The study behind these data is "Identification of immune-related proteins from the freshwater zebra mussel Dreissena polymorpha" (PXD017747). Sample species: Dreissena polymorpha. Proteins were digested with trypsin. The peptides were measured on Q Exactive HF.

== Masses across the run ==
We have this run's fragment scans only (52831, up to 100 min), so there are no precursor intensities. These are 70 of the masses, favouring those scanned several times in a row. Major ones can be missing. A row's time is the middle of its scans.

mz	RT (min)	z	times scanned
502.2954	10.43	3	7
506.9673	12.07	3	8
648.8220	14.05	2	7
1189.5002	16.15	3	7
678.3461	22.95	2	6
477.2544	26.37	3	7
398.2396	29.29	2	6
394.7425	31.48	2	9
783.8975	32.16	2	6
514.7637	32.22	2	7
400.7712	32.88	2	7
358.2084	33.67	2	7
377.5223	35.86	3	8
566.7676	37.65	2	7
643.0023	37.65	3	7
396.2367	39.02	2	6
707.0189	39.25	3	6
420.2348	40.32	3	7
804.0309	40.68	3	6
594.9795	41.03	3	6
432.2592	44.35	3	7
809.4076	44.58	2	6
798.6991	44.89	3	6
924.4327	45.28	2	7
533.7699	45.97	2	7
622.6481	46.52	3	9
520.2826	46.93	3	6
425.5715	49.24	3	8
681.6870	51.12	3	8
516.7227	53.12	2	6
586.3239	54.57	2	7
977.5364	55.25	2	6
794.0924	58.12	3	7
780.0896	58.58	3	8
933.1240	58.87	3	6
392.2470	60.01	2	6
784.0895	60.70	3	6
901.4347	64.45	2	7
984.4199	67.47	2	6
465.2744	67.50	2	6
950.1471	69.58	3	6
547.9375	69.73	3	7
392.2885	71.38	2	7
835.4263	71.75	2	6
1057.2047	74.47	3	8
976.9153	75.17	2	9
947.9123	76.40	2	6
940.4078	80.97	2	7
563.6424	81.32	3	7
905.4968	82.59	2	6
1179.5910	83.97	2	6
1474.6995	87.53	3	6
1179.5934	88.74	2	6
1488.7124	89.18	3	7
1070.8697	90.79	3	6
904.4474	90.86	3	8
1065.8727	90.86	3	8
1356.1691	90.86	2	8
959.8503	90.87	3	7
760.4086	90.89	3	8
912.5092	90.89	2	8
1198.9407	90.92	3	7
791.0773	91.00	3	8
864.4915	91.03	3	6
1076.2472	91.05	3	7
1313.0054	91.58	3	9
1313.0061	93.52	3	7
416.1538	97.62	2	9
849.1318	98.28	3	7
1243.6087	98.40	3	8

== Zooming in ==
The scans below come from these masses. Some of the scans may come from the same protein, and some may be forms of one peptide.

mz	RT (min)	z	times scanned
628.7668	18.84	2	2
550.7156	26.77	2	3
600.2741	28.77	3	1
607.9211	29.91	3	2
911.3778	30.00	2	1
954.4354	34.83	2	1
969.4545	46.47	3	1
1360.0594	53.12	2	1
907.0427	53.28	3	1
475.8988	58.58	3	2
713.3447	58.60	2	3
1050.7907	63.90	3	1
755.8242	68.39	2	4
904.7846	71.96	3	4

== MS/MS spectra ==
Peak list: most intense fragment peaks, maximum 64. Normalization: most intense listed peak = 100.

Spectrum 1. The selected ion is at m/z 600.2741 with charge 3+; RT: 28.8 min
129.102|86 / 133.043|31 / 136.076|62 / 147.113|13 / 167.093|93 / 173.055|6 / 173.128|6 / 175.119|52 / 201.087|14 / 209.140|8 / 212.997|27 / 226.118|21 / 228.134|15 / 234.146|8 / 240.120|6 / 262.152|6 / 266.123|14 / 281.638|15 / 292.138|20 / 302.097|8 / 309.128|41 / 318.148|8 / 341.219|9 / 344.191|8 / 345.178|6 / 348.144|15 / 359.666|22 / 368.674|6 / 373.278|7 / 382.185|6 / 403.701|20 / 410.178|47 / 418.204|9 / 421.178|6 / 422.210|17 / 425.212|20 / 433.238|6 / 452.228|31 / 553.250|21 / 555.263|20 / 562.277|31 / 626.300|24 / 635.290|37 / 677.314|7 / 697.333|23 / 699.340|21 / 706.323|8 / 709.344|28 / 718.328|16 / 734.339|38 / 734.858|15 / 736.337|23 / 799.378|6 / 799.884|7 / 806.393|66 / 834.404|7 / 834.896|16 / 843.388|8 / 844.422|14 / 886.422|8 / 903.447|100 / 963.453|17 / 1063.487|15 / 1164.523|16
Fragment matches: 133.043 imm. C(cam), 136.076 imm. Y, 167.093 a1, 175.119 y1, 226.118 PQ internal, 262.152 y2, 281.638 y4^2, 309.128 b2, 318.148 b5^2, 359.666 b6-18^2, 368.674 b6^2, 382.185 a3, 403.701 y6^2, 410.178 b3, 425.212 y3, 452.228 y7^2, 562.277 y4, 635.290 b5, 709.344 y5, 718.328 b6-18, 736.337 b6, 806.393 y6, 886.422 y7-17, 903.447 y7, 1063.487 y8, 1164.523 y9
Hits:
1) H[Carbamidomethyl]NTPQTC[Carbamidomethyl]PPFHYSR: 65%
2) [Carbamidomethyl]-HNTPQTC[Carbamidomethyl]PPFHYSR: 10%
3) something unlisted: 25%

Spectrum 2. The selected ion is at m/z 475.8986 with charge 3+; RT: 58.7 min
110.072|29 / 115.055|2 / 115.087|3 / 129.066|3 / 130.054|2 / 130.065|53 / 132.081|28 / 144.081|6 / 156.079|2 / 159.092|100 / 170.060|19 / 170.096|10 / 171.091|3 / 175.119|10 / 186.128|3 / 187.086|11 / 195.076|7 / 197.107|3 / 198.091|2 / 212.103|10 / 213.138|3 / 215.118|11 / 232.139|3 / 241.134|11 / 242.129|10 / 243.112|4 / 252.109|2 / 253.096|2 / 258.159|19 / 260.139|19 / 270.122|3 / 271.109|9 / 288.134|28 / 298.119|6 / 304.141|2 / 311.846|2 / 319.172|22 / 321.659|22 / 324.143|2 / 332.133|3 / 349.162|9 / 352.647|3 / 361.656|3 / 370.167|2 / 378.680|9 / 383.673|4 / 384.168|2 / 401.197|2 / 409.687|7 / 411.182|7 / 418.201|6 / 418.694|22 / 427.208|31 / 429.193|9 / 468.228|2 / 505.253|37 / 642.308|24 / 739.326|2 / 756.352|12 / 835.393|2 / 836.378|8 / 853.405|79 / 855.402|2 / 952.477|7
Fragment matches: 110.072 imm. H, 159.092 imm. W, 175.119 y1, 212.103 PN internal, 232.139 y2, 252.109 NH internal, 260.139 a2, 270.122 b2-18, 288.134 b2, 319.172 y3, 321.659 y5^2, 324.143 HW internal, 349.162 PNH internal, 370.167 y6-17^2, 378.680 y6^2, 418.201 y7-18^2, 418.694 y7-17^2, 427.208 y7^2, 468.228 y8-17^2, 505.253 y4, 642.308 y5, 739.326 y6-17, 756.352 y6, 835.393 y7-18, 836.378 y7-17, 853.405 y7, 952.477 y8
Hits:
1) WTWVPNHWSGR: 99%

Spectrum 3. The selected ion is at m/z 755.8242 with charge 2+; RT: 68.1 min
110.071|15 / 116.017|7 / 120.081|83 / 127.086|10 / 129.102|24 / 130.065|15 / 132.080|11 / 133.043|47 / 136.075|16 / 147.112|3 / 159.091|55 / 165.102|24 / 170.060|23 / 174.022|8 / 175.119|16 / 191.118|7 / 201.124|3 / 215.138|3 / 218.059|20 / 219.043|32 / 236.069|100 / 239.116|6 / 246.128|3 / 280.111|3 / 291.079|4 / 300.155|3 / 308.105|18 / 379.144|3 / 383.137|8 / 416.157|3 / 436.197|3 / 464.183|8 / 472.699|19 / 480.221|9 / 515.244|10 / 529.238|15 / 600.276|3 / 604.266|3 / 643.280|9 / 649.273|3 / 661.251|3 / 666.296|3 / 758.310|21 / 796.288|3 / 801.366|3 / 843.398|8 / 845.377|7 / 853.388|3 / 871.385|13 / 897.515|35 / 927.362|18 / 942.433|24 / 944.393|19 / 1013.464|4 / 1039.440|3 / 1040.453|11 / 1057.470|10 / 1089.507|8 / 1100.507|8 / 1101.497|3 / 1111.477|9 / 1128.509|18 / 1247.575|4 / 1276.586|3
Fragment matches: 110.071 imm. H, 120.081 imm. F, 133.043 imm. C(cam), 136.075 imm. Y, 159.091 imm. W, 218.059 y2-18, 236.069 y2, 280.111 FC[Carbamidomethyl]-28 internal, 300.155 DIA internal, 308.105 FC[Carbamidomethyl] internal, 379.144 AFC[Carbamidomethyl] internal, 383.137 y3, 416.157 HYD internal, 472.699 b8^2, 480.221 PGSTH internal, 529.238 b5, 643.280 PGSTHY internal, 666.296 b6, 944.393 b8, 1057.470 b9, 1100.507 a10, 1128.509 b10
Hits:
1) WPGSTHYDIAFC[Carbamidomethyl]G: 99%

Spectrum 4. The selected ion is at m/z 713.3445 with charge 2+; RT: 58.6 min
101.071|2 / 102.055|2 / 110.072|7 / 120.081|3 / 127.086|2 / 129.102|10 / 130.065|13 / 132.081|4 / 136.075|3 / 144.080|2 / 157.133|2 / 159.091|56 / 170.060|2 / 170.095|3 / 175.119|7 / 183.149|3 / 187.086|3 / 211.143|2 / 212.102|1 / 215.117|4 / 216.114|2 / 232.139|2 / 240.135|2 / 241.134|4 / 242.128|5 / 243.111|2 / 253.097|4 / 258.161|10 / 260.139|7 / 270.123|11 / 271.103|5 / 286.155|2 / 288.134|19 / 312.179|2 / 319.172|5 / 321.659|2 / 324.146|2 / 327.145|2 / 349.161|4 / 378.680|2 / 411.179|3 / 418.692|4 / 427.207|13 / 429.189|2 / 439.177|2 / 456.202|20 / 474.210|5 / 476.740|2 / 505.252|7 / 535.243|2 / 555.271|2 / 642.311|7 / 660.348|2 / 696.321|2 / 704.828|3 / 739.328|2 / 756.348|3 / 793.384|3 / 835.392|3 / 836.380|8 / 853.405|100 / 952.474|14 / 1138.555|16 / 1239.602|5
Same neutral mass as scan 2, in a different charge state and at about the same time. Shared peaks include scan 2's y4, y5, y5^2, y6, y6^2, y7, y7^2 and y8.
Fragment matches: 110.072 imm. H, 159.091 imm. W, 175.119 y1, 212.102 PN internal, 232.139 y2, 258.161 WV-28 internal, 260.139 a2, 270.123 b2-18, 286.155 WV internal, 288.134 b2, 319.172 y3, 321.659 y5^2, 324.146 HW internal, 349.161 PNH internal, 378.680 y6^2, 411.179 HWS internal, 418.692 y7-17^2, 427.207 y7^2, 456.202 b3-18, 474.210 b3, 476.740 y8^2, 505.252 y4, 535.243 PNHW internal, 555.271 b4-18, 642.311 y5, 704.828 precursor-17^2, 739.328 y6-17, 756.348 y6, 835.392 y7-18, 836.380 y7-17, 853.405 y7, 952.474 y8, 1138.555 y9, 1239.602 y10
Hits:
1) WTWVPNHWSGR: 99%

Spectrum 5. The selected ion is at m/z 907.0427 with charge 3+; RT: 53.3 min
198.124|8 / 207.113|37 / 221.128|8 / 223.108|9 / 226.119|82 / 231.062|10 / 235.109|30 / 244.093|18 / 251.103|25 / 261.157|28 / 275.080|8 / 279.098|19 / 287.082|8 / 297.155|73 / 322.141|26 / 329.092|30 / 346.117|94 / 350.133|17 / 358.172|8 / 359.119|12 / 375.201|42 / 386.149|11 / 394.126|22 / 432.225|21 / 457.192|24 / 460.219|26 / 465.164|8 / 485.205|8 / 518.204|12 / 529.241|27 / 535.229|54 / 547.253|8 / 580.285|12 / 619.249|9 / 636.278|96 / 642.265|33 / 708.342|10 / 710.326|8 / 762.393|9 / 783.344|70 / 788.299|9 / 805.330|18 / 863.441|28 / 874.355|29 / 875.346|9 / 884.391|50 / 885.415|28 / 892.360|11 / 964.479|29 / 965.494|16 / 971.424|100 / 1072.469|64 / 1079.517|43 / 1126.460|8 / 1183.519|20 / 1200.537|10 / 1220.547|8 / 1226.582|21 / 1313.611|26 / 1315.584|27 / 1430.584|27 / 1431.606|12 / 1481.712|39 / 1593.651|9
Fragment matches: 198.124 PQ-28 internal, 207.113 AY-28 internal, 223.108 YS-28 internal, 226.119 PQ internal, 231.062 DD internal, 235.109 AY internal, 244.093 DQ internal, 251.103 YS internal, 261.157 y2, 275.080 C[Carbamidomethyl]N internal, 279.098 YD internal, 297.155 PQA internal, 322.141 AYS internal, 329.092 b3-17, 346.117 b3, 350.133 AYD internal, 358.172 y3-17, 359.119 DDQ internal, 375.201 y3, 386.149 C[Carbamidomethyl]PQ internal, 394.126 YDD internal, 460.219 PQAY internal, 465.164 AYDD internal, 485.205 AYSY internal, 518.204 y4-17, 535.229 y4, 547.253 PQAYS internal, 619.249 y5-17, 636.278 y5, 642.265 b6, 783.344 y6, 788.299 b7-17, 805.330 b7, 874.355 b8-18, 884.391 y7, 892.360 b8, 971.424 y8, 1072.469 y9, 1126.460 b10, 1200.537 y10, 1430.584 y12, 1593.651 y13
Hits:
1) NAC[Carbamidomethyl]PQAYSYAYDDQTSTFTC[Carbamidomethyl]NNK: 99%

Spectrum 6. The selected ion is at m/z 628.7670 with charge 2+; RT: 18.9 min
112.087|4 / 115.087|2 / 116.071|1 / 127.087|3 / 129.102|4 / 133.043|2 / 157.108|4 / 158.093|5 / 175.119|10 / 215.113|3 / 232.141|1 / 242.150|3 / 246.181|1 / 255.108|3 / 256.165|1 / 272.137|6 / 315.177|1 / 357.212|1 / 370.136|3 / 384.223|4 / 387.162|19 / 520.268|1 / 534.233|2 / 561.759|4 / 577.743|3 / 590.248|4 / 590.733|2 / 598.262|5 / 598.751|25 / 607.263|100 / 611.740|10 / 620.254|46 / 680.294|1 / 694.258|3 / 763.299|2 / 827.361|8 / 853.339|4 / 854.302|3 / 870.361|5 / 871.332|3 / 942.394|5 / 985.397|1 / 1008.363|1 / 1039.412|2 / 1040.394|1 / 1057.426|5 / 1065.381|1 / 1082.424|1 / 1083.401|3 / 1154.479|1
Fragment matches: 112.087 imm. R-17, 133.043 imm. C(cam), 157.108 y1-18, 158.093 y1-17, 175.119 y1, 215.113 y2-17, 232.141 y2, 255.108 b2-17, 272.137 b2, 370.136 b3-17, 387.162 b3, 534.233 b4, 620.254 precursor-17^2, 694.258 b5, 853.339 y6-17, 854.302 b6, 870.361 y6, 985.397 y7, 1008.363 b7-17, 1065.381 b8-17, 1082.424 b8, 1083.401 y8-17
Hits:
1) RDDFC[Carbamidomethyl]C[Carbamidomethyl]K[Carbamyl]GR: 90%

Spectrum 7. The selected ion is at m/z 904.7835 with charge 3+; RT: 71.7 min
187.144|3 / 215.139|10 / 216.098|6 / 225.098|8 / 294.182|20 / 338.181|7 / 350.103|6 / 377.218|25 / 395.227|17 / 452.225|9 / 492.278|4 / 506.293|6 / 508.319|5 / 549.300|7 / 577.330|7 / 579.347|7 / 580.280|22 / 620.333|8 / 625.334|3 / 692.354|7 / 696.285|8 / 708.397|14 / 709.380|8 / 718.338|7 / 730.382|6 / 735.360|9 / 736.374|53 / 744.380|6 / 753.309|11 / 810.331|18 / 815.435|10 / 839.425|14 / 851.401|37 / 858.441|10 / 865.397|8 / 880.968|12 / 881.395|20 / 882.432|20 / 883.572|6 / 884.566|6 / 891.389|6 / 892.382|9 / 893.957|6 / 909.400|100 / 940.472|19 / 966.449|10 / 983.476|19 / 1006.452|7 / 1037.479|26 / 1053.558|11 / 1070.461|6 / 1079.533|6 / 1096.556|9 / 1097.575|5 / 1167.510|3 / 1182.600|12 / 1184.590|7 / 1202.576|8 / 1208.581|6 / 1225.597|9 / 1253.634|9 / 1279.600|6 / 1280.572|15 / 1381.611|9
Fragment matches: 216.098 AGS internal, 294.182 VPP internal, 395.227 PPVT internal, 492.278 y4, 549.300 y5, 579.347 PPVTLA internal, 620.333 y6, 696.285 b7, 718.338 y7-17, 735.360 y7, 744.380 b16^2, 753.309 b8, 810.331 b9, 865.397 y8-17, 882.432 y8, 891.389 b10-18, 892.382 b10-17, 893.957 y17-17^2, 909.400 b10, 966.449 y9-17, 983.476 y9, 1006.452 b11, 1079.533 y10-17, 1096.556 y10, 1202.576 b13, 1208.581 y11-17, 1225.597 y11, 1279.600 y12-17
Hits:
1) GVHC[Carbamidomethyl]NGAGGVPPVTLAEITFDAGSSK[Carbamyl]K: 80%
2) something unlisted: 20%

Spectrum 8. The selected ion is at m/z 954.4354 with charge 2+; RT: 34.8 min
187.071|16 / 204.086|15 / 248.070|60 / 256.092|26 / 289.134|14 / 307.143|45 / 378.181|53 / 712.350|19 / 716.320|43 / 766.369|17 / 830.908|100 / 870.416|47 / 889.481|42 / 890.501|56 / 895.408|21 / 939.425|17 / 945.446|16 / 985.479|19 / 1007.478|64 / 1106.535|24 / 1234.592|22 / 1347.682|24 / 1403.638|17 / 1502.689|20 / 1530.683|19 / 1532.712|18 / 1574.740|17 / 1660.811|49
Fragment matches: nothing assigned
Hits: none found

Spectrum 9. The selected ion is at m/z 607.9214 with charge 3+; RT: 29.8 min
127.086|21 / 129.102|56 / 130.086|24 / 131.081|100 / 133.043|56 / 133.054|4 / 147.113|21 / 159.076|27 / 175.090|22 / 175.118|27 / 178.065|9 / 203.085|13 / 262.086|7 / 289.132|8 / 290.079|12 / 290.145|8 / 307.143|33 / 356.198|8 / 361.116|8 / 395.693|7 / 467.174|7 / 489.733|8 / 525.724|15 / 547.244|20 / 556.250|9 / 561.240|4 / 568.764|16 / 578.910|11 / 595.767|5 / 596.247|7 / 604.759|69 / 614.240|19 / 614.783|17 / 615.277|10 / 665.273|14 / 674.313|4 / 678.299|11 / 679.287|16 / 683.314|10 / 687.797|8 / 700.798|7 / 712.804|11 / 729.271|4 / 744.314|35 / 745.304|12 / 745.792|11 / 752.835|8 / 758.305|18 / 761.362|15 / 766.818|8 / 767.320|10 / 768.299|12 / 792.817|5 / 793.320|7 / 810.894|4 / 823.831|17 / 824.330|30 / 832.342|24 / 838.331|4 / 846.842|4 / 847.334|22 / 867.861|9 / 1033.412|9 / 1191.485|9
Fragment matches: 129.102 y1-18, 130.086 y1-17, 131.081 a2, 133.043 imm. C(cam), 147.113 y1, 159.076 b2, 262.086 C[Carbamidomethyl]E-28 internal, 289.132 y2-18, 290.079 C[Carbamidomethyl]E internal, 307.143 y2, 361.116 AC[Carbamidomethyl]E internal, 467.174 y3, 489.733 b8^2, 547.244 b9^2, 578.910 y13^3, 596.247 b10-17^2, 604.759 b10^2, 614.240 y4, 678.299 b11^2, 679.287 y10-17^2, 729.271 y5, 758.305 b12^2, 823.831 y12-17^2, 824.330 y12-17^2 isotope, 832.342 y12^2, 838.331 b13^2, 867.861 y13^2, 1191.485 b10-17
Hits:
1) SAC[Carbamidomethyl]EAFRRDDFC[Carbamidomethyl]C[Carbamidomethyl]K: 99%

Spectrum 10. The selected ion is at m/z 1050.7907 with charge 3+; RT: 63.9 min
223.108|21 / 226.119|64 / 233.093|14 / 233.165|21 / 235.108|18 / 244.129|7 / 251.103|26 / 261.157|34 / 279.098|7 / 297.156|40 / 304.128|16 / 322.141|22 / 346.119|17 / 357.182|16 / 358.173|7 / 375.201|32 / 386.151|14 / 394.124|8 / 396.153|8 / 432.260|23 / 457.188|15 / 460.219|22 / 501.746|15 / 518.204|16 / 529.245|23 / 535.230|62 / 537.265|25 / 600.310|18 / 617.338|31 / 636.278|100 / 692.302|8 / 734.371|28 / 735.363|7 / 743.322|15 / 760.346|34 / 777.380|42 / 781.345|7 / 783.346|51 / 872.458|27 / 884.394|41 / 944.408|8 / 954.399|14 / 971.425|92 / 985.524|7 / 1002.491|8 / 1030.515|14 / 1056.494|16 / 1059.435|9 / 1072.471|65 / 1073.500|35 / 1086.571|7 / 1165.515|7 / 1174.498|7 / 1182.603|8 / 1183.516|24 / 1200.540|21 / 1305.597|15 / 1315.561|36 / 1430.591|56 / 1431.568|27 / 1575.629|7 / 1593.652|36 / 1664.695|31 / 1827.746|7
Relative to scan 5, this peptide measures about 431.24 Da heavier. Recurring here: that scan's y5, y6, y7, y8, y9, y10, y12 and y13.
Fragment matches: 223.108 YS-28 internal, 226.119 PQ internal, 233.093 YS-18 internal, 233.165 a2, 235.108 AY internal, 244.129 y2-17, 251.103 YS internal, 261.157 b2, 279.098 YD internal, 297.156 PQA internal, 304.128 AYS-18 internal, 322.141 AYS internal, 346.119 NAC[Carbamidomethyl] internal, 358.173 y3-17, 375.201 y3, 386.151 C[Carbamidomethyl]PQ internal, 394.124 YDD internal, 432.260 b3, 457.188 AC[Carbamidomethyl]PQ internal, 460.219 PQAY internal, 501.746 b8^2, 518.204 y4-17, 535.230 y4, 537.265 b9^2, 600.310 b5-17, 617.338 b5, 636.278 y5, 760.346 b6-17, 777.380 b6, 783.346 y6, 884.394 y7, 954.399 y8-17, 971.425 y8, 1002.491 b8, 1056.494 b9-17, 1072.471 y9, 1183.516 y10-17, 1200.540 y10, 1305.597 b11-18, 1315.561 y11, 1430.591 y12, 1575.629 y13-18, 1593.652 y13, 1664.695 y14, 1827.746 y15
Hits:
1) IFK[Carbamyl]NAC[Carbamidomethyl]PQAYSYAYDDQTSTFTC[Carbamidomethyl]NNK: 90%

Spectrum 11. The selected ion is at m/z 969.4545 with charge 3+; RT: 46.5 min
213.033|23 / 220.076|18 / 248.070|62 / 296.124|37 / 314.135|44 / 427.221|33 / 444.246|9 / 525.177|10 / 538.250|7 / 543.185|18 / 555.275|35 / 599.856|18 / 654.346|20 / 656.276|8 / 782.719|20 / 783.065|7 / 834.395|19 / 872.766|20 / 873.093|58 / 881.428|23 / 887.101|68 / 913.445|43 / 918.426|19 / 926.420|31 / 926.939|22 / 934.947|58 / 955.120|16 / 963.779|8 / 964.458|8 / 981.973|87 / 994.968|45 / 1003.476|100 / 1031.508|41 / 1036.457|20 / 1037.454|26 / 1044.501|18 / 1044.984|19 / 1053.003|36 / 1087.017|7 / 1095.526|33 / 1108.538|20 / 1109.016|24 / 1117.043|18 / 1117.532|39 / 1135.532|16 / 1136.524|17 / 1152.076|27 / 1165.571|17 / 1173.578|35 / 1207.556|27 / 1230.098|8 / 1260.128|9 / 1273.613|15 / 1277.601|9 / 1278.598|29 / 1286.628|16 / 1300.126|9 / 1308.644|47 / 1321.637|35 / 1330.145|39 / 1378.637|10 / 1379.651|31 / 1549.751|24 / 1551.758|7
Fragment matches: nothing assigned
Hits: unidentified

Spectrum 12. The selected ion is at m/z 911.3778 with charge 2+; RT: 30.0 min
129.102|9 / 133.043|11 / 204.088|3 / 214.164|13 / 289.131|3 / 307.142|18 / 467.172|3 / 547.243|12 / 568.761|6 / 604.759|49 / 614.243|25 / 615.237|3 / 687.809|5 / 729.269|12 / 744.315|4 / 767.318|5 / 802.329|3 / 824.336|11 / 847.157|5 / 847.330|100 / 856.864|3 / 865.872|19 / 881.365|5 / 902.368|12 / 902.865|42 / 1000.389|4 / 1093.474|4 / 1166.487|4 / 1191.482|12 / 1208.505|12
The same neutral mass as scan 9, in a different charge state and at about the same time. The peaks in common include that scan's b9^2, b10^2, y2, y3, y4 and y5.
Fragment matches: 129.102 y1-18, 133.043 imm. C(cam), 289.131 y2-18, 307.142 y2, 467.172 y3, 547.243 b9^2, 604.759 b10^2, 614.243 y4, 687.809 y10^2, 729.269 y5, 902.368 precursor-18^2, 902.865 precursor-17^2, 1000.389 y7, 1093.474 b9, 1191.482 b10-17, 1208.505 b10
Hits:
1) SAC[Carbamidomethyl]EAFRRDDFC[Carbamidomethyl]C[Carbamidomethyl]K: 90%

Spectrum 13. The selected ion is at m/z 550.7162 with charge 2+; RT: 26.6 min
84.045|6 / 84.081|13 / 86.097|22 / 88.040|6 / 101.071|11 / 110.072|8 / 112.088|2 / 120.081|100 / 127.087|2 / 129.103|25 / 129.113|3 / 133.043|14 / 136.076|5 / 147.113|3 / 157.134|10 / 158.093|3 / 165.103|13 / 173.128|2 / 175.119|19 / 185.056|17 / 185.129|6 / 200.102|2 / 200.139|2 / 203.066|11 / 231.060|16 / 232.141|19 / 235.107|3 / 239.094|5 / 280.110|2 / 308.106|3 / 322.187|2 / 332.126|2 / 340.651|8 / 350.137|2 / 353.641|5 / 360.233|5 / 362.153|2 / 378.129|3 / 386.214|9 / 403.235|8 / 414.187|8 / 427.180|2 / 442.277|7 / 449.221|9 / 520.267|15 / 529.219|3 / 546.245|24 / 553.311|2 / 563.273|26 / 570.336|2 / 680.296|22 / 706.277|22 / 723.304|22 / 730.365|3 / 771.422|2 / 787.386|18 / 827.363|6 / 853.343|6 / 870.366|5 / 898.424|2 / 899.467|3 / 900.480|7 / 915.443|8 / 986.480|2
Relative to scan 6, this peptide measures about 156.10 Da lighter. Shared peaks include that scan's y1, y2 and y6. Shifted by that mass: scan 6's b3 to 231.060 (b2 here), b4 to 378.129 (b3 here).
Fragment matches: 88.040 a1, 112.088 imm. R-17, 120.081 imm. F, 129.113 imm. R, 133.043 imm. C(cam), 158.093 y1-17, 175.119 y1, 203.066 a2, 231.060 b2, 232.141 y2, 280.110 FC[Carbamidomethyl]-28 internal, 308.106 FC[Carbamidomethyl] internal, 350.137 a3, 353.641 y5-17^2, 362.153 y5^2, 378.129 b3, 386.214 y3-17, 403.235 y3, 427.180 y6-17^2, 546.245 y4-17, 563.273 y4, 706.277 y5-17, 723.304 y5, 853.343 y6-17, 870.366 y6
Hits:
1) DDFC[Carbamidomethyl]C[Carbamidomethyl]K[Carbamyl]GR: 90%

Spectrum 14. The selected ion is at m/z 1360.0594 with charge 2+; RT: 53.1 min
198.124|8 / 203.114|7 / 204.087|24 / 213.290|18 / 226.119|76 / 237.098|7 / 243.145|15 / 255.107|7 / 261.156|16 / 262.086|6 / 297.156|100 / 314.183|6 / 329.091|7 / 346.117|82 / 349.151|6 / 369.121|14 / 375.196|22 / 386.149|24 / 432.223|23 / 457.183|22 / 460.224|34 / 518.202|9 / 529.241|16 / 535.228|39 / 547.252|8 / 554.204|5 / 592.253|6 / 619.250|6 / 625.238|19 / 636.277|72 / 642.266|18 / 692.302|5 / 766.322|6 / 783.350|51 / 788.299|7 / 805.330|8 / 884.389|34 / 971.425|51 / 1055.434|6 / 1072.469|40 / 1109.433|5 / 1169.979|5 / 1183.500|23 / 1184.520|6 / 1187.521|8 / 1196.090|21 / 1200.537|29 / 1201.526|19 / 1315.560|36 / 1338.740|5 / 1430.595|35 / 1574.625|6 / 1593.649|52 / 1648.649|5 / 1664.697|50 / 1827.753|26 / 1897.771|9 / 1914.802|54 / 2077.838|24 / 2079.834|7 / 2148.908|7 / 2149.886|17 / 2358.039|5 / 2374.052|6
Same neutral mass as scan 5, at another charge and at about the same time. Shared peaks include scan 5's y5, y6, y7, y8, y9, y10, y12 and y13.
Fragment matches: 198.124 PQ-28 internal, 226.119 PQ internal, 243.145 y2-18, 261.156 y2, 262.086 TC[Carbamidomethyl] internal, 297.156 PQA internal, 329.091 b3-17, 346.117 b3, 375.196 y3, 386.149 C[Carbamidomethyl]PQ internal, 457.183 AC[Carbamidomethyl]PQ internal, 518.202 y4-17, 535.228 y4, 547.252 PQAYS internal, 554.204 b5-17, 619.250 y5-17, 625.238 b6-17, 636.277 y5, 642.266 b6, 766.322 y6-17, 783.350 y6, 788.299 b7-17, 805.330 b7, 884.389 y7, 971.425 y8, 1055.434 b9, 1072.469 y9, 1109.433 b10-17, 1183.500 y10-17, 1187.521 y20^2, 1200.537 y10, 1315.560 y11, 1430.595 y12, 1593.649 y13, 1664.697 y14, 1827.753 y15, 1897.771 y16-17, 1914.802 y16, 2077.838 y17, 2148.908 y18
Hits:
1) NAC[Carbamidomethyl]PQAYSYAYDDQTSTFTC[Carbamidomethyl]NNK: 99%

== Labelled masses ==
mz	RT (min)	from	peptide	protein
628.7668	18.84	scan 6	RDDFC[Carbamidomethyl]C[Carbamidomethyl]K[Carbamyl]GR	Thaumatin-like protein (A0A9D4LCL7)
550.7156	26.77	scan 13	DDFC[Carbamidomethyl]C[Carbamidomethyl]K[Carbamyl]GR	Thaumatin-like protein (A0A9D4LCL7)
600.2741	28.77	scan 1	H[Carbamidomethyl]NTPQTC[Carbamidomethyl]PPFHYSR (uncertain)	Thaumatin-like protein (A0A9D4LCL7), if the peptide is right
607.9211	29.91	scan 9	SAC[Carbamidomethyl]EAFRRDDFC[Carbamidomethyl]C[Carbamidomethyl]K	Thaumatin-like protein (A0A9D4LCL7)
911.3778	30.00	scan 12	SAC[Carbamidomethyl]EAFRRDDFC[Carbamidomethyl]C[Carbamidomethyl]K	Thaumatin-like protein (A0A9D4LCL7)
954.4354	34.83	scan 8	unknown	-
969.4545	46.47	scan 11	unknown	-
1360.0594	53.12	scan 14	NAC[Carbamidomethyl]PQAYSYAYDDQTSTFTC[Carbamidomethyl]NNK	Thaumatin-like protein (A0A9D4LCL7)
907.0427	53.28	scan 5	NAC[Carbamidomethyl]PQAYSYAYDDQTSTFTC[Carbamidomethyl]NNK	Thaumatin-like protein (A0A9D4LCL7)
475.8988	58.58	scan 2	WTWVPNHWSGR	Thaumatin-like protein (A0A9D4LCL7)
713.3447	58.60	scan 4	WTWVPNHWSGR	Thaumatin-like protein (A0A9D4LCL7)
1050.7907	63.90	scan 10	IFK[Carbamyl]NAC[Carbamidomethyl]PQAYSYAYDDQTSTFTC[Carbamidomethyl]NNK	Thaumatin-like protein (A0A9D4LCL7)
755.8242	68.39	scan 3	WPGSTHYDIAFC[Carbamidomethyl]G	Thaumatin-like protein (A0A9D4LCL7)
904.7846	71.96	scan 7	GVHC[Carbamidomethyl]NGAGGVPPVTLAEITFDAGSSK[Carbamyl]K (uncertain)	Thaumatin-like protein (A0A9D4LCL7), if the peptide is right

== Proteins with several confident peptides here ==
- Scans 2, 3, 4, 5, 6, 9, 10, 12, 13 and 14: 7 peptides of Thaumatin-like protein (DPMN_098697, A0A9D4LCL7). These scans cover residues 52-62, 173-188 and 203-241 of its 241 residues. Scans 1 and 7 may belong here too.